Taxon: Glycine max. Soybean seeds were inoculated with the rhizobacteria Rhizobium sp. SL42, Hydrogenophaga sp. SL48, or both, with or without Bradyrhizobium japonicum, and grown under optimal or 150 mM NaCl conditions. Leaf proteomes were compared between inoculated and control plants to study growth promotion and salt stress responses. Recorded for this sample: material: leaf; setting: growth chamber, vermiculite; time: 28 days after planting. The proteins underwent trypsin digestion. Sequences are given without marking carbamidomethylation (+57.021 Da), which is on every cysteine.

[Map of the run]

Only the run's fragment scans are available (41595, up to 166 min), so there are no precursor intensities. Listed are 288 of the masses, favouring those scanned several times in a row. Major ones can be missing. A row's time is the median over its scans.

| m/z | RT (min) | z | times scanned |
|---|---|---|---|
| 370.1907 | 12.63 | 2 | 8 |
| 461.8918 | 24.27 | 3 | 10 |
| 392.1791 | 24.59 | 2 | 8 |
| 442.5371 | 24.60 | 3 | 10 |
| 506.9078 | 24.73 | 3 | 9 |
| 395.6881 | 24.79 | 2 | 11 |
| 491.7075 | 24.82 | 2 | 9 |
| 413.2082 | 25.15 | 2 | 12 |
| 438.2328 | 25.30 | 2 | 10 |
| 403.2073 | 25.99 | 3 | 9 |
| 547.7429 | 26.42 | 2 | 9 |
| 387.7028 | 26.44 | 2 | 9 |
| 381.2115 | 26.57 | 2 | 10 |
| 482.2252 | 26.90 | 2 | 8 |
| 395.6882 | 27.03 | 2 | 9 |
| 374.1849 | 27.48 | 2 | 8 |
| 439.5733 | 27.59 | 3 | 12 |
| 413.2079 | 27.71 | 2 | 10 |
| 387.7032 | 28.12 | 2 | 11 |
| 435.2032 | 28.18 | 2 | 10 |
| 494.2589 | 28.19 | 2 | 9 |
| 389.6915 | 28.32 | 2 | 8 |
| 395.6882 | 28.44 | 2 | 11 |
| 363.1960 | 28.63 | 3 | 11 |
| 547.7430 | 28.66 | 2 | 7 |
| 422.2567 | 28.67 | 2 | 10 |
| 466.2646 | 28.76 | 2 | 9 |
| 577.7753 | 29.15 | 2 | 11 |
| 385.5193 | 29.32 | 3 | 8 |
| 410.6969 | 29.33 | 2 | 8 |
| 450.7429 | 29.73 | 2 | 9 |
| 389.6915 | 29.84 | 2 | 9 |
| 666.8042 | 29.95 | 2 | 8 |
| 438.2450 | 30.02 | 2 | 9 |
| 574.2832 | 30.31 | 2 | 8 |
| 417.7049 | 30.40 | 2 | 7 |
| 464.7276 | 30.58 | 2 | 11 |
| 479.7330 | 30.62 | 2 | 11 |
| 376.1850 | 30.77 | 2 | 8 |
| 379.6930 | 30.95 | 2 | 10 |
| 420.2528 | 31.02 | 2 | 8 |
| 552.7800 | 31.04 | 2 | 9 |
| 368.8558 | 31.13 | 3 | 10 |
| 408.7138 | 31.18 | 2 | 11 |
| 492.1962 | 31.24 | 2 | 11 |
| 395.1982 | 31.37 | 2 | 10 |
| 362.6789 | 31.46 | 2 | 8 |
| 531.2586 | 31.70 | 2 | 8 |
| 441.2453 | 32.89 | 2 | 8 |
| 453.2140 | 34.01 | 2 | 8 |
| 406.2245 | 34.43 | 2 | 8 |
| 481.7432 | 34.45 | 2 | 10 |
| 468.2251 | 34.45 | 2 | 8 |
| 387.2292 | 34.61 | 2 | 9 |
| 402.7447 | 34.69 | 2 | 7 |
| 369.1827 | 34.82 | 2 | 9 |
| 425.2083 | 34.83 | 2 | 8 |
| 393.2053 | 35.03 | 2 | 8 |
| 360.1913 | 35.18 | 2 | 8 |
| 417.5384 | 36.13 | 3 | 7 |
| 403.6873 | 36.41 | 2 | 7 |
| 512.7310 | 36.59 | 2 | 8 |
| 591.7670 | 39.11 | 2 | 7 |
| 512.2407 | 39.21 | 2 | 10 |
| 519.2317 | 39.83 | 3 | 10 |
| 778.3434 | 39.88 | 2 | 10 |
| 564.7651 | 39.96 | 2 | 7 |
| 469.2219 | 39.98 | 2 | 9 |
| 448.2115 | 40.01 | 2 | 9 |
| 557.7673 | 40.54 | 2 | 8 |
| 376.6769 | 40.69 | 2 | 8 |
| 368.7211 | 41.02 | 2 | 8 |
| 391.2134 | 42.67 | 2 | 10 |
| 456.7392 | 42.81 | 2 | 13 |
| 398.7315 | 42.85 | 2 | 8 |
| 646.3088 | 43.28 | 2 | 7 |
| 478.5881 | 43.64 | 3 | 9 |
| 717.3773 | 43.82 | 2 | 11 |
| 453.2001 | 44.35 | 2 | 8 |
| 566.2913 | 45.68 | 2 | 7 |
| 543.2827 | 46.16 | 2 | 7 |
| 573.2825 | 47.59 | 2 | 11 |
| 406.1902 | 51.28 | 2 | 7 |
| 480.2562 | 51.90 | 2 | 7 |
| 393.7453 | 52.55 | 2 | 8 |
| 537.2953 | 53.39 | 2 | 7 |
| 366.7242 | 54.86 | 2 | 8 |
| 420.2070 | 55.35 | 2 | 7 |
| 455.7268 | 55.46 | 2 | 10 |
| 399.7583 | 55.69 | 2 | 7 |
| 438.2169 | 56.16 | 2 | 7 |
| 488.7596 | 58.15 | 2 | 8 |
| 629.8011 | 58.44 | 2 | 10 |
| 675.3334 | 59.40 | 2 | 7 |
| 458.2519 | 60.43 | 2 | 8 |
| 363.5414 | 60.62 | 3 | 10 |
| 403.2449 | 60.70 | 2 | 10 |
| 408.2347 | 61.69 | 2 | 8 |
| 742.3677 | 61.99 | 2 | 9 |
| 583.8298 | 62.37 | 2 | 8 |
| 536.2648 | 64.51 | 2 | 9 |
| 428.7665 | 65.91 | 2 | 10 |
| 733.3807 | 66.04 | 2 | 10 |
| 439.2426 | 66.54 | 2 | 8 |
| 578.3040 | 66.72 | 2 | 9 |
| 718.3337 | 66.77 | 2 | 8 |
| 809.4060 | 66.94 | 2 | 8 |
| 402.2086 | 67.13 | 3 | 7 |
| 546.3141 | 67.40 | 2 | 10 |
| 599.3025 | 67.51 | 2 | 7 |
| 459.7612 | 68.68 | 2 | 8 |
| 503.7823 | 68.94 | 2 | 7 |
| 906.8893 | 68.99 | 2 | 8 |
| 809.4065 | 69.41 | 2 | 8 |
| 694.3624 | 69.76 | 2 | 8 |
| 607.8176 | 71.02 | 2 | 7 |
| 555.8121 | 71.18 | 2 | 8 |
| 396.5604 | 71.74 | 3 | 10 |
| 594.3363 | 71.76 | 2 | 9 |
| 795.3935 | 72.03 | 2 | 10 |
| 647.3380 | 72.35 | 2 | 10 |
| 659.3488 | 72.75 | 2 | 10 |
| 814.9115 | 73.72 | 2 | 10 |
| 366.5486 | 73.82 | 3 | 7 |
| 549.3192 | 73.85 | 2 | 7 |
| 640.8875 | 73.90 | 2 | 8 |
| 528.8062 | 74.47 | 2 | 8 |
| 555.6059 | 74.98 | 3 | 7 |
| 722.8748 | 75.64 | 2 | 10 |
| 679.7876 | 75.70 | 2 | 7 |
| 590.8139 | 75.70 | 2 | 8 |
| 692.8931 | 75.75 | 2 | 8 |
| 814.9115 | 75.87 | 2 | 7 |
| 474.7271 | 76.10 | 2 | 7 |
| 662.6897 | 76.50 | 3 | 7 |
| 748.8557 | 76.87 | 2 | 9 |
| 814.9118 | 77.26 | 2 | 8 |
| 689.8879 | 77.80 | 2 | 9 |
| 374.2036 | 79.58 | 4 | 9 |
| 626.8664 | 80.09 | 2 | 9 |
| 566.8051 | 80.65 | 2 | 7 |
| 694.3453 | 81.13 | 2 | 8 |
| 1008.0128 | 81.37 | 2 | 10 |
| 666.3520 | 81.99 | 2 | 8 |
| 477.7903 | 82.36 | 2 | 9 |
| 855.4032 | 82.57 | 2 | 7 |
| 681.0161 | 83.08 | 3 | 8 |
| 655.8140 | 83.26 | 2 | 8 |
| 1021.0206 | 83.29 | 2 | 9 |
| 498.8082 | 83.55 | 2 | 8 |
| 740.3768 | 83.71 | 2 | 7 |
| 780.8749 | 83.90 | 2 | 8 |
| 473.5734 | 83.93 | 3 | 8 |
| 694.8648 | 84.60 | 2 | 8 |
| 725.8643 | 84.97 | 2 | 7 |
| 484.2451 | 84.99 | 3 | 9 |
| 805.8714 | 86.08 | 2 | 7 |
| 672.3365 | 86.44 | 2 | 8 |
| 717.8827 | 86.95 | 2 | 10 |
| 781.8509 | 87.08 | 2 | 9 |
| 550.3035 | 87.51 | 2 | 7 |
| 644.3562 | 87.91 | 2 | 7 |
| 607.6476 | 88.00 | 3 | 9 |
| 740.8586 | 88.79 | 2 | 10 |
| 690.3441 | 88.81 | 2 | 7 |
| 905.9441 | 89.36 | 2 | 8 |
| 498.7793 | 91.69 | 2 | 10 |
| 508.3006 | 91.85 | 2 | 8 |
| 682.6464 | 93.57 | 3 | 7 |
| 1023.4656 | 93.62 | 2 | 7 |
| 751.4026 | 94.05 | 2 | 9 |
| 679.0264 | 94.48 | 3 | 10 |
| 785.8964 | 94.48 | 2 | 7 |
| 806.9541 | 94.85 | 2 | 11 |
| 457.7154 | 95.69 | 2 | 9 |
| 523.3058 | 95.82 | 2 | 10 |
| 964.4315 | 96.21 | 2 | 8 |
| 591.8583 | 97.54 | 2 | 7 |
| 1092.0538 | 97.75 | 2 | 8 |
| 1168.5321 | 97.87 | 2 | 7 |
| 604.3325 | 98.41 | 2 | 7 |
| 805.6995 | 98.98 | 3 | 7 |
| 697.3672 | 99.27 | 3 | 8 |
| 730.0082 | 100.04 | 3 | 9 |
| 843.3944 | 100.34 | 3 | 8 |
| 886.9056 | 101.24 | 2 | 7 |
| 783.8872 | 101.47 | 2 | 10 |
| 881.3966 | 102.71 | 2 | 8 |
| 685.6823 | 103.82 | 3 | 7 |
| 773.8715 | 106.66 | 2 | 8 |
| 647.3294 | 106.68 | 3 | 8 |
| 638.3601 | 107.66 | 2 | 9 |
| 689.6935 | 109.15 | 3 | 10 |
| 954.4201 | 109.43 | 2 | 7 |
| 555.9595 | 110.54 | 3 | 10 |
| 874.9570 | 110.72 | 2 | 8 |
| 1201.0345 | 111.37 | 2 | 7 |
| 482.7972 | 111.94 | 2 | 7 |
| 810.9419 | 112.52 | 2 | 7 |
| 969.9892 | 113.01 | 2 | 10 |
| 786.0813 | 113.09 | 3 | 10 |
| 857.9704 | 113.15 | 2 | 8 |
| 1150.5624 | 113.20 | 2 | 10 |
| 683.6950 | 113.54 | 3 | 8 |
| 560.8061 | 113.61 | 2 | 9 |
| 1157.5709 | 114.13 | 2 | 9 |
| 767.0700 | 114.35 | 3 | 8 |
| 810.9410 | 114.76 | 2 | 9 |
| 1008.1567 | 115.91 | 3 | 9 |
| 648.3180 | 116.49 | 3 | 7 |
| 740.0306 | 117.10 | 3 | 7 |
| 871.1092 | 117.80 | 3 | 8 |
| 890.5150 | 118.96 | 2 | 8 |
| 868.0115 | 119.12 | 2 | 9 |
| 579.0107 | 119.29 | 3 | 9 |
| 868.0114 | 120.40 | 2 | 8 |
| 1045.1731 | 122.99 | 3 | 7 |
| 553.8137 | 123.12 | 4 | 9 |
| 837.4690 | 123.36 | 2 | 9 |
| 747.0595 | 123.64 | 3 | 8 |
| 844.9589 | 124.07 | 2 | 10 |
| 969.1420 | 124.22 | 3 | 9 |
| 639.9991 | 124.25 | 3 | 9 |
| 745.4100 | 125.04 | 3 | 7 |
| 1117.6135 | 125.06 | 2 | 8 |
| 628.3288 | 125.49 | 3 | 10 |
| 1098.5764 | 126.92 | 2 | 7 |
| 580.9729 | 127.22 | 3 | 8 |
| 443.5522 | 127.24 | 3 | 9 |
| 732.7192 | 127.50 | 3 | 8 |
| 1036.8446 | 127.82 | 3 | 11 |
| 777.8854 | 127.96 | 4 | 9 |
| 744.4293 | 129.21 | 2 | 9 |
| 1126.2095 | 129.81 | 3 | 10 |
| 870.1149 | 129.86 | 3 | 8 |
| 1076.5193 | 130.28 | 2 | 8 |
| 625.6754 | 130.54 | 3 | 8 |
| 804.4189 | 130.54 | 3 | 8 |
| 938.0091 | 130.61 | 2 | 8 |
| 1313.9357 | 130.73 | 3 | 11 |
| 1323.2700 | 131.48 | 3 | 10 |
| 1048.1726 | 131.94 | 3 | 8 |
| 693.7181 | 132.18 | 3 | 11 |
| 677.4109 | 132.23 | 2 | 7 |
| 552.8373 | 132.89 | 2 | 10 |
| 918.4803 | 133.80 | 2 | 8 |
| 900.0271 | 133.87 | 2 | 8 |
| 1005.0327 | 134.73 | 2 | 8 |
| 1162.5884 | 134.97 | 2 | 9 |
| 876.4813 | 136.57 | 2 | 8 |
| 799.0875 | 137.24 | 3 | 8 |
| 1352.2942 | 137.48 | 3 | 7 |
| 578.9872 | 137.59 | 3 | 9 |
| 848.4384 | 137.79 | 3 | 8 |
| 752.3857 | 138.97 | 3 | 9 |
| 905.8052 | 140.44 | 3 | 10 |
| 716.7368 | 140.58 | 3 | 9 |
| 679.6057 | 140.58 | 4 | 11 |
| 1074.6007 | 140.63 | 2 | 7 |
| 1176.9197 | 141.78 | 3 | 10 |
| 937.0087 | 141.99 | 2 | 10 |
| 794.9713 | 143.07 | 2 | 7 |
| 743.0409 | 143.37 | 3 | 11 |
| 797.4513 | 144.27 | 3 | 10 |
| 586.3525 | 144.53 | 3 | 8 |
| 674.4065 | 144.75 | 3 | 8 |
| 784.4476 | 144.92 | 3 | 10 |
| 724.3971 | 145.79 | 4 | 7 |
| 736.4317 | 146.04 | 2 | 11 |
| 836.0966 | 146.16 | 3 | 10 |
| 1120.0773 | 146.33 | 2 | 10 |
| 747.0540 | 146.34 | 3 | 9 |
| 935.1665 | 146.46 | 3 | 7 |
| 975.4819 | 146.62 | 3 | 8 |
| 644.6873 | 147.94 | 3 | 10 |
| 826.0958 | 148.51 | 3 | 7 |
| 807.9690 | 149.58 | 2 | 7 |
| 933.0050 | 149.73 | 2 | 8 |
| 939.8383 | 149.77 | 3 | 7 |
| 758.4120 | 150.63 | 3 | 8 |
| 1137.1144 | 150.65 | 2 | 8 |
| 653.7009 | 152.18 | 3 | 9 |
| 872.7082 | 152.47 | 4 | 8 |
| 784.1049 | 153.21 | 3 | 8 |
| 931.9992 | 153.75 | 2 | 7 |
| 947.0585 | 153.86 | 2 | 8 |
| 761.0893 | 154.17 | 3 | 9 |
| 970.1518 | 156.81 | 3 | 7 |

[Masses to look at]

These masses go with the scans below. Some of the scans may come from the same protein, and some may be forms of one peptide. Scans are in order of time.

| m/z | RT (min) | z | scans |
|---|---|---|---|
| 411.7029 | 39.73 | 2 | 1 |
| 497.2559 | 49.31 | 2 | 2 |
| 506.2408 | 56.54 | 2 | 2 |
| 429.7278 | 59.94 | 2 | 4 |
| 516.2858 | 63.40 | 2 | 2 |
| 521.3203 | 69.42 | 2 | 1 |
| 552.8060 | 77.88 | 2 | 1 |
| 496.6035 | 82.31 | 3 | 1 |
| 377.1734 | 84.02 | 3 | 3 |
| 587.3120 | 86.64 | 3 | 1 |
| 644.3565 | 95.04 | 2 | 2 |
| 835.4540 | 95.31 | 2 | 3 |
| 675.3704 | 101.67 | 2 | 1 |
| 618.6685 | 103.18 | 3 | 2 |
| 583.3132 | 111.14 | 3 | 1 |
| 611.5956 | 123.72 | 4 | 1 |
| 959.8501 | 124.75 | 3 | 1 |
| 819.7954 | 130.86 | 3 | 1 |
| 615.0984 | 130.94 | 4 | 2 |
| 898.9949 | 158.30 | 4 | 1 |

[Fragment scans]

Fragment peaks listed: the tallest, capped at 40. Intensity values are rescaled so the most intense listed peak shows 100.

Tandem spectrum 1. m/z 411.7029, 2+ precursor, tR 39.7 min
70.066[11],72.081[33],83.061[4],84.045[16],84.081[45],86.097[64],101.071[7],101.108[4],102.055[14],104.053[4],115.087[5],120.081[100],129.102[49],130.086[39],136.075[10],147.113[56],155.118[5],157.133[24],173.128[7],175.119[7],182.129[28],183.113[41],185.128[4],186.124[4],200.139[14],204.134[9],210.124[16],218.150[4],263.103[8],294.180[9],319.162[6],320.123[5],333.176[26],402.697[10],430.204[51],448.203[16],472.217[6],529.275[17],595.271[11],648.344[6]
Candidate: QVFDGEK - good
Labelled peaks: [(147.113, "y1+"), (333.176, "y3+"), (448.203, "y4+"), (595.271, "y5+"), (129.102, "y1-H2O+"), (130.086, "y1-NH3+"), (210.124, "b2-H2O+"), (472.217, "b4-H2O+"), (101.071, "a1+"), (200.139, "a2+"), (402.697, "p-H2O++"), (263.103, "int(FD)"), (320.123, "int(FDG)"), (72.081, "imm(V)"), (84.045, "imm(E-H2O)"), (84.081, "imm(K-NH3)"), (101.108, "imm(K)"), (102.055, "imm(E)"), (120.081, "imm(F)")]

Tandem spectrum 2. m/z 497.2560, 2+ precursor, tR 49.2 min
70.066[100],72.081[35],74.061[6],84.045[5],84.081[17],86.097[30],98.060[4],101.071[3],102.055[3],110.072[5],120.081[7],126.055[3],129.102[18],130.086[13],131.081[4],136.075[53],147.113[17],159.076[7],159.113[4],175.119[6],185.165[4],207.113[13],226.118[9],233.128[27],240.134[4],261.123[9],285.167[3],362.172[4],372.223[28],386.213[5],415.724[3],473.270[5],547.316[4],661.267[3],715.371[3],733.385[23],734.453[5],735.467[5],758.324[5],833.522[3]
Candidate: YPPYTPQK - firm
Labelled peaks: [(147.113, "y1+"), (372.223, "y3+"), (473.270, "y4+"), (733.385, "y6+"), (415.724, "y7++"), (261.123, "b2+"), (129.102, "y1-H2O+"), (130.086, "y1-NH3+"), (715.371, "y6-H2O+"), (233.128, "a2+"), (226.118, "int(PQ)"), (362.172, "int(PYT)"), (70.066, "imm(P)"), (74.061, "imm(T)"), (84.045, "imm(Q-NH3)"), (84.081, "imm(K-NH3)"), (101.071, "imm(Q)"), (136.075, "imm(Y)")]

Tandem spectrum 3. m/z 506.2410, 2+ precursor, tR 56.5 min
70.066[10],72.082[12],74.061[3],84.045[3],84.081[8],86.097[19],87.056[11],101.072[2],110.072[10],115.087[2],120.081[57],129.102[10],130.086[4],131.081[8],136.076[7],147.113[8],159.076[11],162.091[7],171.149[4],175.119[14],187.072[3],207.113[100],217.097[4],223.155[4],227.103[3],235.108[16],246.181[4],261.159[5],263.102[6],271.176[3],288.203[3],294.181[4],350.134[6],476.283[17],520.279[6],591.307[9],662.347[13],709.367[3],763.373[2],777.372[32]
Candidate: SFDADSTIR - firm
Labelled peaks: [(175.119, "y1+"), (288.203, "y2+"), (476.283, "y4+"), (591.307, "y5+"), (662.347, "y6+"), (777.372, "y7+"), (235.108, "b2+"), (350.134, "b3+"), (271.176, "y2-NH3+"), (217.097, "b2-H2O+"), (207.113, "a2+"), (159.076, "int(DA-CO)"), (187.072, "int(DA)"), (263.102, "int(FD)"), (74.061, "imm(T)"), (86.097, "imm(L/I)"), (120.081, "imm(F)")]

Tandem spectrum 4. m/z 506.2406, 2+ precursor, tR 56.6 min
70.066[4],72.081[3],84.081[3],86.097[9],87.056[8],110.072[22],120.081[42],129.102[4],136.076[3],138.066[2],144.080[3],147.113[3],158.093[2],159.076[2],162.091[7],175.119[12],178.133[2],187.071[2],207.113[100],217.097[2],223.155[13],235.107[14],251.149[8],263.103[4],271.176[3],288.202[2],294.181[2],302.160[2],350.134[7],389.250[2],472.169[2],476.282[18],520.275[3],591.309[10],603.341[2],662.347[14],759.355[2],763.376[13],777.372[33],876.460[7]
Same precursor as scan 3 and at about the same time. Recurring here: scan 3's b2+, b3+, y1+, y2+, y4+, y5+, y6+ and y7+.
Candidate: SFDADSTIR - firm
Labelled peaks: [(175.119, "y1+"), (288.202, "y2+"), (389.250, "y3+"), (476.282, "y4+"), (591.309, "y5+"), (662.347, "y6+"), (777.372, "y7+"), (235.107, "b2+"), (350.134, "b3+"), (158.093, "y1-NH3+"), (271.176, "y2-NH3+"), (759.355, "y7-H2O+"), (217.097, "b2-H2O+"), (207.113, "a2+"), (159.076, "int(DA-CO)"), (187.071, "int(DA)"), (263.103, "int(FD)"), (86.097, "imm(L/I)"), (120.081, "imm(F)")]

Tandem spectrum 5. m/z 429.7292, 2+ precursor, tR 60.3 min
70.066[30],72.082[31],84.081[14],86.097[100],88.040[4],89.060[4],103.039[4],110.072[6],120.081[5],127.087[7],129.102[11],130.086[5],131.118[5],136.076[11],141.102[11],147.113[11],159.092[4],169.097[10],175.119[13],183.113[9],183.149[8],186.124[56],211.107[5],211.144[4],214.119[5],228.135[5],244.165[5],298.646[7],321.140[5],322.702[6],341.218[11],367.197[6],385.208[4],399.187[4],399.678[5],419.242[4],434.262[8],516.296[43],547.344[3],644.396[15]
Candidate: LNDPMIR - good
Labelled peaks: [(175.119, "y1+"), (419.242, "y3+"), (516.296, "y4+"), (228.135, "b2+"), (211.107, "b2-NH3+"), (70.066, "imm(P)"), (86.097, "imm(L/I)"), (88.040, "imm(D)")]

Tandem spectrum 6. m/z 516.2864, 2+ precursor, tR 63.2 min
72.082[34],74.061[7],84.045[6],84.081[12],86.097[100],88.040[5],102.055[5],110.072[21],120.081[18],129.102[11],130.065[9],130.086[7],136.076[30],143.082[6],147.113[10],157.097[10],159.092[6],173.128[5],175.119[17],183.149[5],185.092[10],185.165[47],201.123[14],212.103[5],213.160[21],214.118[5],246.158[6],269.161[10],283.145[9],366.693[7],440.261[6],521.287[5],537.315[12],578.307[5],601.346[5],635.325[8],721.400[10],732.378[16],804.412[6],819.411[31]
Candidate: IVSPNQFAR - firm
Labelled peaks: [(175.119, "y1+"), (246.158, "y2+"), (521.287, "y4+"), (635.325, "y5+"), (732.378, "y6+"), (366.693, "y6++"), (819.411, "y7+"), (213.160, "b2+"), (185.165, "a2+"), (157.097, "int(SP-CO)"), (185.092, "int(SP)"), (212.103, "int(PN)"), (72.082, "imm(V)"), (84.045, "imm(Q-NH3)"), (86.097, "imm(L/I)"), (120.081, "imm(F)")]

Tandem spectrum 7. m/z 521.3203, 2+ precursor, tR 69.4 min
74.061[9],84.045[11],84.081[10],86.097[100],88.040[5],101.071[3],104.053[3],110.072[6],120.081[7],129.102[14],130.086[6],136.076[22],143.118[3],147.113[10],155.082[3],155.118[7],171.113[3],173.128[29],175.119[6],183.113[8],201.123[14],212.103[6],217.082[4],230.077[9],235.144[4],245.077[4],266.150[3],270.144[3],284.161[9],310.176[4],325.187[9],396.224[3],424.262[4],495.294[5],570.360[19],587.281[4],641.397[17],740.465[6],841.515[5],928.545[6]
Candidate: ISTVAPNLVK - firm
Labelled peaks: [(147.113, "y1+"), (570.360, "y5+"), (641.397, "y6+"), (740.465, "y7+"), (841.515, "y8+"), (928.545, "y9+"), (201.123, "b2+"), (129.102, "y1-H2O+"), (130.086, "y1-NH3+"), (183.113, "b2-H2O+"), (284.161, "b3-H2O+"), (173.128, "a2+"), (143.118, "int(VA-CO)"), (171.113, "int(VA)"), (212.103, "int(PN)"), (325.187, "int(PNL)"), (396.224, "int(APNL)"), (74.061, "imm(T)"), (84.081, "imm(K-NH3)"), (86.097, "imm(L/I)")]

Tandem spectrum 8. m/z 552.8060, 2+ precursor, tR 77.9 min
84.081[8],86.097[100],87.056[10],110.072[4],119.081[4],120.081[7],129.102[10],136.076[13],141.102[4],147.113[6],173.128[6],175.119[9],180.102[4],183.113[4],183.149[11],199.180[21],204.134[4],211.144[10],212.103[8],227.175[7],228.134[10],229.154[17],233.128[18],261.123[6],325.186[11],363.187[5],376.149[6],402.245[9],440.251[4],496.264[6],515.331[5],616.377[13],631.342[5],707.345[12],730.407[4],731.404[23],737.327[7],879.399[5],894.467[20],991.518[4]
Candidate: LPYDTIGAVR - firm
Labelled peaks: [(175.119, "y1+"), (402.245, "y4+"), (515.331, "y5+"), (616.377, "y6+"), (731.404, "y7+"), (894.467, "y8+"), (991.518, "y9+"), (496.264, "y9++"), (211.144, "b2+"), (183.149, "a2+"), (228.134, "int(GAV)"), (233.128, "int(PY-CO)"), (261.123, "int(PY)"), (376.149, "int(PYD)"), (86.097, "imm(L/I)"), (136.076, "imm(Y)")]

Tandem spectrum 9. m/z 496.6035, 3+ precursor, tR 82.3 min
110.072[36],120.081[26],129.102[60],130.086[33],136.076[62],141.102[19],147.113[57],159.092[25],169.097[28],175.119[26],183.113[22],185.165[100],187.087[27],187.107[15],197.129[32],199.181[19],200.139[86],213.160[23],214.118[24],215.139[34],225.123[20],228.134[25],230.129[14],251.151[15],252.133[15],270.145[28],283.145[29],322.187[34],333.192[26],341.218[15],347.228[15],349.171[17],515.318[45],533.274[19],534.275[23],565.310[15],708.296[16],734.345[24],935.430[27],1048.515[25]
Candidate: LVNLLDEDKVSDK - good
Labelled peaks: [(147.113, "y1+"), (349.171, "y3+"), (935.430, "y8+"), (1048.515, "y9+"), (213.160, "b2+"), (129.102, "y1-H2O+"), (130.086, "y1-NH3+"), (185.165, "a2+"), (341.218, "int(NLL)")]

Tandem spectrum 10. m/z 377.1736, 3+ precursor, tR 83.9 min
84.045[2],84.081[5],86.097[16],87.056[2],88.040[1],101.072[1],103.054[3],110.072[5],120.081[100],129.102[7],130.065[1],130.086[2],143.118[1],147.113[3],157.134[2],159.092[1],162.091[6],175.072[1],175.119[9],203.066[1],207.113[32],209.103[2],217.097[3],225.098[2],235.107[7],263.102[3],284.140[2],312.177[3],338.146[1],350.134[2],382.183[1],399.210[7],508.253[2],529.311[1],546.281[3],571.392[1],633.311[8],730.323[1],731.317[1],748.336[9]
Candidate: FSFDSFSHR - firm
Labelled peaks: [(175.119, "y1+"), (312.177, "y2+"), (399.210, "y3+"), (546.281, "y4+"), (633.311, "y5+"), (748.336, "y6+"), (235.107, "b2+"), (730.323, "y6-H2O+"), (217.097, "b2-H2O+"), (207.113, "a2+"), (175.072, "int(DS-CO)"), (203.066, "int(DS)"), (225.098, "int(SH)"), (263.102, "int(FD)"), (350.134, "int(SFD)"), (88.040, "imm(D)"), (110.072, "imm(H)"), (120.081, "imm(F)")]

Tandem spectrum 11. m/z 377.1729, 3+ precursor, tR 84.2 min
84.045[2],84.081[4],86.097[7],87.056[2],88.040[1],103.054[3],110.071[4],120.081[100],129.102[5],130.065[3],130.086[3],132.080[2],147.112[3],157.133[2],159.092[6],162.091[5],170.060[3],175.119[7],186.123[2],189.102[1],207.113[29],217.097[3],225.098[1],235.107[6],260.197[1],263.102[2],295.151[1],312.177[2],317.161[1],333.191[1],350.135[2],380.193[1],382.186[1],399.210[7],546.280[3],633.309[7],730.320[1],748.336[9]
The same precursor as scan 10 and at about the same time. Recurring here: scan 10's b2+, y1+, y2+, y3+, y4+, y5+ and y6+.
Candidate: FSFDSFSHR - firm
Labelled peaks: [(175.119, "y1+"), (312.177, "y2+"), (399.210, "y3+"), (546.280, "y4+"), (633.309, "y5+"), (317.161, "y5++"), (748.336, "y6+"), (235.107, "b2+"), (295.151, "y2-NH3+"), (382.186, "y3-NH3+"), (730.320, "y6-H2O+"), (217.097, "b2-H2O+"), (207.113, "a2+"), (225.098, "int(SH)"), (263.102, "int(FD)"), (350.135, "int(SFD)"), (88.040, "imm(D)"), (110.071, "imm(H)"), (120.081, "imm(F)")]

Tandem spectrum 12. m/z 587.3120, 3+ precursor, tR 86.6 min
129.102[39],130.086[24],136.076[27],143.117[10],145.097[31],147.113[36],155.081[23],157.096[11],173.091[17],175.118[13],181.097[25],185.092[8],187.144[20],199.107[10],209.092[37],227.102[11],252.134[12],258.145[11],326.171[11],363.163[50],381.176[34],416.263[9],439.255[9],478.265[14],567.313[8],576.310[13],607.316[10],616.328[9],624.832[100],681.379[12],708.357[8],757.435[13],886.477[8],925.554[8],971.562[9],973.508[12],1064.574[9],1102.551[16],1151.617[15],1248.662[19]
Candidate: EPATLPSSLRPTFSEK - good
Labelled peaks: [(147.113, "y1+"), (708.357, "y6+"), (1064.574, "y9+"), (1151.617, "y10+"), (576.310, "y10++"), (1248.662, "y11+"), (624.832, "y11++"), (681.379, "y12++"), (227.102, "b2+"), (129.102, "y1-H2O+"), (130.086, "y1-NH3+"), (258.145, "y2-H2O+"), (173.091, "y3-H2O++"), (616.328, "y11-NH3++"), (209.092, "b2-H2O+"), (381.176, "b4-H2O+"), (199.107, "a2+"), (157.096, "int(PS-CO)"), (185.092, "int(PS)"), (567.313, "int(PATLPS)")]

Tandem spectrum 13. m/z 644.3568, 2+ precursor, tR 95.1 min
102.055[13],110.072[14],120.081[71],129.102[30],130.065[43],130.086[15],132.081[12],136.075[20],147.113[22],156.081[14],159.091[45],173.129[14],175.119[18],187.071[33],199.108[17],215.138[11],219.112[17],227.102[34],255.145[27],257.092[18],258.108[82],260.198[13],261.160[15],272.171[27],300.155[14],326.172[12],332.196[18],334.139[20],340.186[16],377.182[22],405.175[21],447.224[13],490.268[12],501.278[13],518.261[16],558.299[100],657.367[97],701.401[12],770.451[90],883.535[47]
Candidate: ADAFLLVGTQPR - firm
Labelled peaks: [(175.119, "y1+"), (272.171, "y2+"), (501.278, "y4+"), (558.299, "y5+"), (657.367, "y6+"), (770.451, "y7+"), (883.535, "y8+"), (187.071, "b2+"), (258.108, "b3+"), (405.175, "b4+"), (518.261, "b5+"), (255.145, "y2-NH3+"), (377.182, "a4+"), (490.268, "a5+"), (219.112, "int(AF)"), (261.160, "int(FL)"), (332.196, "int(AFL)"), (334.139, "int(DAF)"), (447.224, "int(DAFL)"), (120.081, "imm(F)")]

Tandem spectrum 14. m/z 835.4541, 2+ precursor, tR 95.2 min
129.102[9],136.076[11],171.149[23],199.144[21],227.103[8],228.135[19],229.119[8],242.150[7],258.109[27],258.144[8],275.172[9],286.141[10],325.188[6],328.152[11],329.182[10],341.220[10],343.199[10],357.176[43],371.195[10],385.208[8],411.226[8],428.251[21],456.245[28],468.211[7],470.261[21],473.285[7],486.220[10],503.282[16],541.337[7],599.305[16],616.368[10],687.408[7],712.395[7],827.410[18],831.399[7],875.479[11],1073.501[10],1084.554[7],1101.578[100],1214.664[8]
Candidate: VVEGAIPETSALLDQK - firm
Labelled peaks: [(275.172, "y2+"), (503.282, "y4+"), (616.368, "y5+"), (687.408, "y6+"), (875.479, "y8+"), (1101.578, "y10+"), (1214.664, "y11+"), (199.144, "b2+"), (385.208, "b4+"), (456.245, "b5+"), (129.102, "y1-H2O+"), (258.144, "y2-NH3+"), (1084.554, "y10-NH3+"), (171.149, "a2+"), (428.251, "a5+"), (227.103, "int(PE)"), (229.119, "int(VE)"), (242.150, "int(GAI)"), (258.109, "int(EGA)"), (286.141, "int(VEG)"), (328.152, "int(PET)"), (357.176, "int(LDQ)"), (371.195, "int(EGAI)"), (411.226, "int(AIPE)"), (470.261, "int(LLDQ)"), (486.220, "int(PETSA)"), (599.305, "int(PETSAL)")]

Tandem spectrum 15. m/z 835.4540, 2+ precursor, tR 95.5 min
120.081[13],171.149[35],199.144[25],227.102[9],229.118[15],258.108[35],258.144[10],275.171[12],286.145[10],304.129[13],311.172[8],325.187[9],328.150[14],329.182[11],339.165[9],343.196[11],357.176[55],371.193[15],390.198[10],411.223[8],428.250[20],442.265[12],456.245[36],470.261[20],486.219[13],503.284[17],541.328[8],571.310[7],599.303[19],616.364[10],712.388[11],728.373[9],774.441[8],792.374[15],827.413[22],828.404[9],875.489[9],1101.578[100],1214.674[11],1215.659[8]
Same precursor as scan 14 and at about the same time. Shared peaks include that scan's b2+, b5+, y2+, y4+, y5+, y8+, y10+ and y11+.
Candidate: VVEGAIPETSALLDQK - firm
Labelled peaks: [(275.171, "y2+"), (390.198, "y3+"), (503.284, "y4+"), (616.364, "y5+"), (774.441, "y7+"), (875.489, "y8+"), (1101.578, "y10+"), (1214.674, "y11+"), (199.144, "b2+"), (456.245, "b5+"), (258.144, "y2-NH3+"), (171.149, "a2+"), (428.250, "a5+"), (227.102, "int(PE)"), (229.118, "int(VE)"), (258.108, "int(EGA)"), (328.150, "int(PET)"), (357.176, "int(LDQ)"), (371.193, "int(EGAI)"), (411.223, "int(AIPE)"), (470.261, "int(LLDQ)"), (486.219, "int(PETSA)"), (599.303, "int(PETSAL)")]

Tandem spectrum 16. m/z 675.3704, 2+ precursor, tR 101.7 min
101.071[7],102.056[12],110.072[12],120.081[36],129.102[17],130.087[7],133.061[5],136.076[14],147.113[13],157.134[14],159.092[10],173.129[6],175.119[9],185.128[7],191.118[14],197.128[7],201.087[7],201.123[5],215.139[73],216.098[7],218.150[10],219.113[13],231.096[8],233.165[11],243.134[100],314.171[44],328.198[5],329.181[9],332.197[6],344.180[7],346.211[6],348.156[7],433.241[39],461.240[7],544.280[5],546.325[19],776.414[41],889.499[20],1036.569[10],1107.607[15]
Candidate: LEAFITEISQAK - firm
Labelled peaks: [(147.113, "y1+"), (218.150, "y2+"), (346.211, "y3+"), (433.241, "y4+"), (546.325, "y5+"), (776.414, "y7+"), (889.499, "y8+"), (1036.569, "y9+"), (1107.607, "y10+"), (243.134, "b2+"), (314.171, "b3+"), (461.240, "b4+"), (129.102, "y1-H2O+"), (130.087, "y1-NH3+"), (201.123, "y2-NH3+"), (328.198, "y3-H2O+"), (329.181, "y3-NH3+"), (215.139, "a2+"), (191.118, "int(AF-CO)"), (201.087, "int(EA)"), (216.098, "int(SQ)"), (219.113, "int(AF)"), (231.096, "int(TE)"), (332.197, "int(AFI)"), (344.180, "int(ITE)"), (348.156, "int(EAF)"), (101.071, "imm(Q)"), (102.056, "imm(E)"), (120.081, "imm(F)")]

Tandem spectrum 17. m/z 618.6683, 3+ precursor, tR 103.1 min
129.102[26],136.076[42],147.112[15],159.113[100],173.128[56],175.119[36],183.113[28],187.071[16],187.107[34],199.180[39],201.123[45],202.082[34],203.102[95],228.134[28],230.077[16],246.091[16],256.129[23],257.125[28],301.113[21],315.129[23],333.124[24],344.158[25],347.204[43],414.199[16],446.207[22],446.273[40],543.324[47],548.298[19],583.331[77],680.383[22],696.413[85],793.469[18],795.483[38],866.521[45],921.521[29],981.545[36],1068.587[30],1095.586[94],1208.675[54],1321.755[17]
Candidate: ISSGGMLINDAVIHVATR - firm
Labelled peaks: [(175.119, "y1+"), (347.204, "y3+"), (446.273, "y4+"), (583.331, "y5+"), (696.413, "y6+"), (795.483, "y7+"), (866.521, "y8+"), (981.545, "y9+"), (1095.586, "y10+"), (548.298, "y10++"), (1208.675, "y11+"), (1321.755, "y12+"), (201.123, "b2+"), (183.113, "b2-H2O+"), (173.128, "a2+"), (187.071, "int(DA)"), (202.082, "int(SGG)"), (228.134, "int(IN)"), (230.077, "int(ND)"), (246.091, "int(GGM)"), (301.113, "int(NDA)"), (333.124, "int(SGGM)"), (414.199, "int(INDA)")]

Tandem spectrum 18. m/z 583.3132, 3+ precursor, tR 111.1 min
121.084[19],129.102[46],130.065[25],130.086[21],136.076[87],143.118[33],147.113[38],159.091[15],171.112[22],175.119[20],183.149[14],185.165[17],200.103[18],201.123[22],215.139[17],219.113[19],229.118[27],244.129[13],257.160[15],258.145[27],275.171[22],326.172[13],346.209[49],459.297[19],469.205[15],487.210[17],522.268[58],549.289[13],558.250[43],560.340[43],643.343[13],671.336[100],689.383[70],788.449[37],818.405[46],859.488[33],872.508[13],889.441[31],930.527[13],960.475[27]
Candidate: KDQDAIFAAVETIAQK - firm
Labelled peaks: [(147.113, "y1+"), (275.171, "y2+"), (346.209, "y3+"), (459.297, "y4+"), (560.340, "y5+"), (689.383, "y6+"), (788.449, "y7+"), (859.488, "y8+"), (930.527, "y9+"), (244.129, "b2+"), (487.210, "b4+"), (558.250, "b5+"), (671.336, "b6+"), (818.405, "b7+"), (889.441, "b8+"), (960.475, "b9+"), (129.102, "y1-H2O+"), (130.086, "y1-NH3+"), (257.160, "y2-H2O+"), (258.145, "y2-NH3+"), (469.205, "b4-H2O+"), (643.343, "a6+"), (143.118, "int(AV-CO)"), (171.112, "int(AV)"), (200.103, "int(AQ)"), (201.123, "int(VE-CO)"), (215.139, "int(TI)"), (219.113, "int(FA)"), (229.118, "int(VE)")]

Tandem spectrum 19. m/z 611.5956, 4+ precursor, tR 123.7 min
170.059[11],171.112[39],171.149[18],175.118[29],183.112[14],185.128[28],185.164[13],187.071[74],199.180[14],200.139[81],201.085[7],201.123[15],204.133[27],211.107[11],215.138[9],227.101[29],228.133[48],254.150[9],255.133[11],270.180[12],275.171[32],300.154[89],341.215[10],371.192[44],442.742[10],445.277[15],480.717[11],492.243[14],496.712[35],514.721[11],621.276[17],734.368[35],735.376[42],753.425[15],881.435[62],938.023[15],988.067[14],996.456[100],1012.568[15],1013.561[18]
Candidate: DALAVVAEVAHQVKPEEIVGIAGK - good
Labelled peaks: [(204.133, "y2+"), (275.171, "y3+"), (445.277, "y5+"), (1012.568, "y10+"), (938.023, "y18++"), (187.071, "b2+"), (300.154, "b3+"), (371.192, "b4+"), (270.180, "int(AVV)"), (341.215, "int(AVVA)")]

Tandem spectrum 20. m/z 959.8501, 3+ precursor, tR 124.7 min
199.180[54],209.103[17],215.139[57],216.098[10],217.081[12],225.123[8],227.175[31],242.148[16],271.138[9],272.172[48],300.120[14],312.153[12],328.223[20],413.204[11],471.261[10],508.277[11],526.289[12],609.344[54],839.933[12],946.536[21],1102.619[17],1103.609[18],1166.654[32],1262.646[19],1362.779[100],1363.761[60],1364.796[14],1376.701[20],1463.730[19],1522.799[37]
Candidate: LLTSELSGNVIDICPVGALTSKPFAFK - tentative
Labelled peaks: [(609.344, "y5+"), (1166.654, "y11+"), (1362.779, "y13+"), (1522.799, "y14+"), (227.175, "b2+"), (328.223, "b3+"), (526.289, "b5-H2O+"), (199.180, "a2+"), (215.139, "int(LT)"), (217.081, "int(SE)"), (242.148, "int(GAL)"), (271.138, "int(GNV)")]

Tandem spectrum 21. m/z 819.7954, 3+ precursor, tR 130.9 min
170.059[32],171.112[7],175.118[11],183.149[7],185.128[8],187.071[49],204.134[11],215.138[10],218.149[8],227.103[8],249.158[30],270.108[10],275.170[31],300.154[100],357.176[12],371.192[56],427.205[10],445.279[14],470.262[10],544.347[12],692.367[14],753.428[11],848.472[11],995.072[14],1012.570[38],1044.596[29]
Candidate: DALAVVAEIAHQVKPEEIVGIAGK - good
Labelled peaks: [(204.134, "y2+"), (275.170, "y3+"), (445.279, "y5+"), (544.347, "y6+"), (1012.570, "y10+"), (187.071, "b2+"), (300.154, "b3+"), (371.192, "b4+"), (470.262, "b5+"), (171.112, "int(AV)"), (185.128, "int(AL)"), (227.103, "int(PE)")]

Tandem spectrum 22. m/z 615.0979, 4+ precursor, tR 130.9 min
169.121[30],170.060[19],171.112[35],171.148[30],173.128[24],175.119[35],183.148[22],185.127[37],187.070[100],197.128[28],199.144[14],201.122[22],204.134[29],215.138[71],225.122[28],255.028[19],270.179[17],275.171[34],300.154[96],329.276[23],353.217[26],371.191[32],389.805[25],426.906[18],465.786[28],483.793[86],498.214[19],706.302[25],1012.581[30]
The same neutral mass as scan 21, at another charge and at about the same time. Recurring here: that scan's b2+, b3+, b4+, y2+ and y3+.
Candidate: DALAVVAEIAHQVKPEEIVGIAGK - good
Labelled peaks: [(204.134, "y2+"), (275.171, "y3+"), (187.070, "b2+"), (300.154, "b3+"), (371.191, "b4+"), (270.179, "int(AVV)")]

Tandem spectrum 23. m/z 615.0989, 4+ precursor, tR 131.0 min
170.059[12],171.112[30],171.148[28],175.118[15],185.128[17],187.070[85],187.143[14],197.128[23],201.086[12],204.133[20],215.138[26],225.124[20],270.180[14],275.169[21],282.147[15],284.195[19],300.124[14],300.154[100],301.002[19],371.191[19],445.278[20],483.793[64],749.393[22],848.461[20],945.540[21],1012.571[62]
Same neutral mass as scan 21, in a different charge state and at about the same time. Recurring here: that scan's b2+, b3+, b4+, y2+, y3+, y5+ and y10+.
Candidate: DALAVVAEIAHQVKPEEIVGIAGK - good
Labelled peaks: [(204.133, "y2+"), (275.169, "y3+"), (445.278, "y5+"), (1012.571, "y10+"), (187.070, "b2+"), (300.154, "b3+"), (371.191, "b4+"), (282.147, "b3-H2O+"), (171.112, "int(AV)"), (185.128, "int(AL)"), (201.086, "int(AE)"), (270.180, "int(AVV)"), (284.195, "int(LAV)")]

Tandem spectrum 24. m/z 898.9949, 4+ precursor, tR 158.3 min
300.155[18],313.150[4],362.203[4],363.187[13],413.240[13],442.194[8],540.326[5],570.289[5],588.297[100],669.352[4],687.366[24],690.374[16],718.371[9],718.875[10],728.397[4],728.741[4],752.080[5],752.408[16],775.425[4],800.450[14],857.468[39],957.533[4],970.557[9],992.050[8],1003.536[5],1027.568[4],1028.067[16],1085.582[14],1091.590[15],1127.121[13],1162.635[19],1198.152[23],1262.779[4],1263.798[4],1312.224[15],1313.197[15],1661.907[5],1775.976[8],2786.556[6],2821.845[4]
Candidate: ANVVRPDWNGLNVLLLHAAQAAALDLGLVPQSEK - firm
Labelled peaks: [(363.187, "y3+"), (588.297, "y5+"), (687.366, "y6+"), (800.450, "y7+"), (857.468, "y8+"), (970.557, "y9+"), (1085.582, "y10+"), (540.326, "b5+"), (752.408, "b7+"), (718.371, "b13++"), (1661.907, "b15+"), (992.050, "b18++"), (1027.568, "b19++"), (1091.590, "b20++"), (1127.121, "b21++"), (1162.635, "b22++"), (775.425, "b22+++"), (1198.152, "b23++"), (570.289, "y5-H2O+"), (669.352, "y6-H2O+"), (957.533, "y19-H2O++"), (313.150, "int(PQS)"), (442.194, "int(PQSE)"), (718.875, "b13++ 13C")]
Looks chimeric with: GIELIASENFTSFAVIEALGSALTNK/3 at m/z 899.15, with b3+ 300.155, y3+ 362.203, b4+ 413.240, y7+ 690.374, y10+ 1003.536

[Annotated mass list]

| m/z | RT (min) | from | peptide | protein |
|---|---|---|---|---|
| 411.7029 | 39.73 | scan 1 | QVFDGEK | ALDH3I1 |
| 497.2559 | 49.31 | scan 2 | YPPYTPQK | ALDH3I1 |
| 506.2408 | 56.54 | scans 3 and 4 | SFDADSTIR | ALDH3I1 |
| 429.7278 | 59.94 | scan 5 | LNDPMIR | Uncharacterized protein (I1LMA5) |
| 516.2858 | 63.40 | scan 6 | IVSPNQFAR | ALDH3I1 |
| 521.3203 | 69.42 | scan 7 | ISTVAPNLVK | Uncharacterized protein (I1LMA5) |
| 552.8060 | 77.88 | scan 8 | LPYDTIGAVR | Uncharacterized protein (I1LMA5) |
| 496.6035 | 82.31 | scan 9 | LVNLLDEDKVSDK | ALDH3I1 |
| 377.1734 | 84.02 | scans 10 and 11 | FSFDSFSHR | ALDH3I1 |
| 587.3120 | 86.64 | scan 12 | EPATLPSSLRPTFSEK | Uncharacterized protein (I1LMA5) |
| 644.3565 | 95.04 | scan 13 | ADAFLLVGTQPR | Uncharacterized protein (I1LMA5) |
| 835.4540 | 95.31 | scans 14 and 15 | VVEGAIPETSALLDQK | ALDH3I1 |
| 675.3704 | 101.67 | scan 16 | LEAFITEISQAK | ALDH3I1 |
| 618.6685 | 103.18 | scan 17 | ISSGGMLINDAVIHVATR | ALDH3I1 |
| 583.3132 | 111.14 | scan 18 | KDQDAIFAAVETIAQK | Uncharacterized protein (I1LMA5) |
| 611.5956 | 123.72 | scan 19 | DALAVVAEVAHQVKPEEIVGIAGK | Uncharacterized protein (I1LMA5) |
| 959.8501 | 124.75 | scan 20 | LLTSELSGNVIDICPVGALTSKPFAFK (uncertain) | Uncharacterized protein (I1LMA5), if the peptide is right |
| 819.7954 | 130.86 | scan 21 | DALAVVAEIAHQVKPEEIVGIAGK | a variant or close relative of Uncharacterized protein (I1LMA5) |
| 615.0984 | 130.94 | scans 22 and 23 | DALAVVAEIAHQVKPEEIVGIAGK | a variant or close relative of Uncharacterized protein (I1LMA5) |
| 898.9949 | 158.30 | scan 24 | ANVVRPDWNGLNVLLLHAAQAAALDLGLVPQSEK | Uncharacterized protein (I1LMA5) |

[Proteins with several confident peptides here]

- Scans 1, 2, 3, 4, 6, 9, 10, 11, 14, 15, 16 and 17: 9 peptides of Aldehyde dehydrogenase (ALDH3I1, I1KNX5). These scans cover residues 62-68, 122-133, 230-245, 351-372, 451-468, 487-495 and 502-518 of its 541 residues.
- Scans 5, 7, 8, 12, 13, 18, 19, 21, 22, 23 and 24: 9 peptides of Uncharacterized protein (LOC100802040, I1LMA5) or of its close relatives. Scan 20 may belong here too.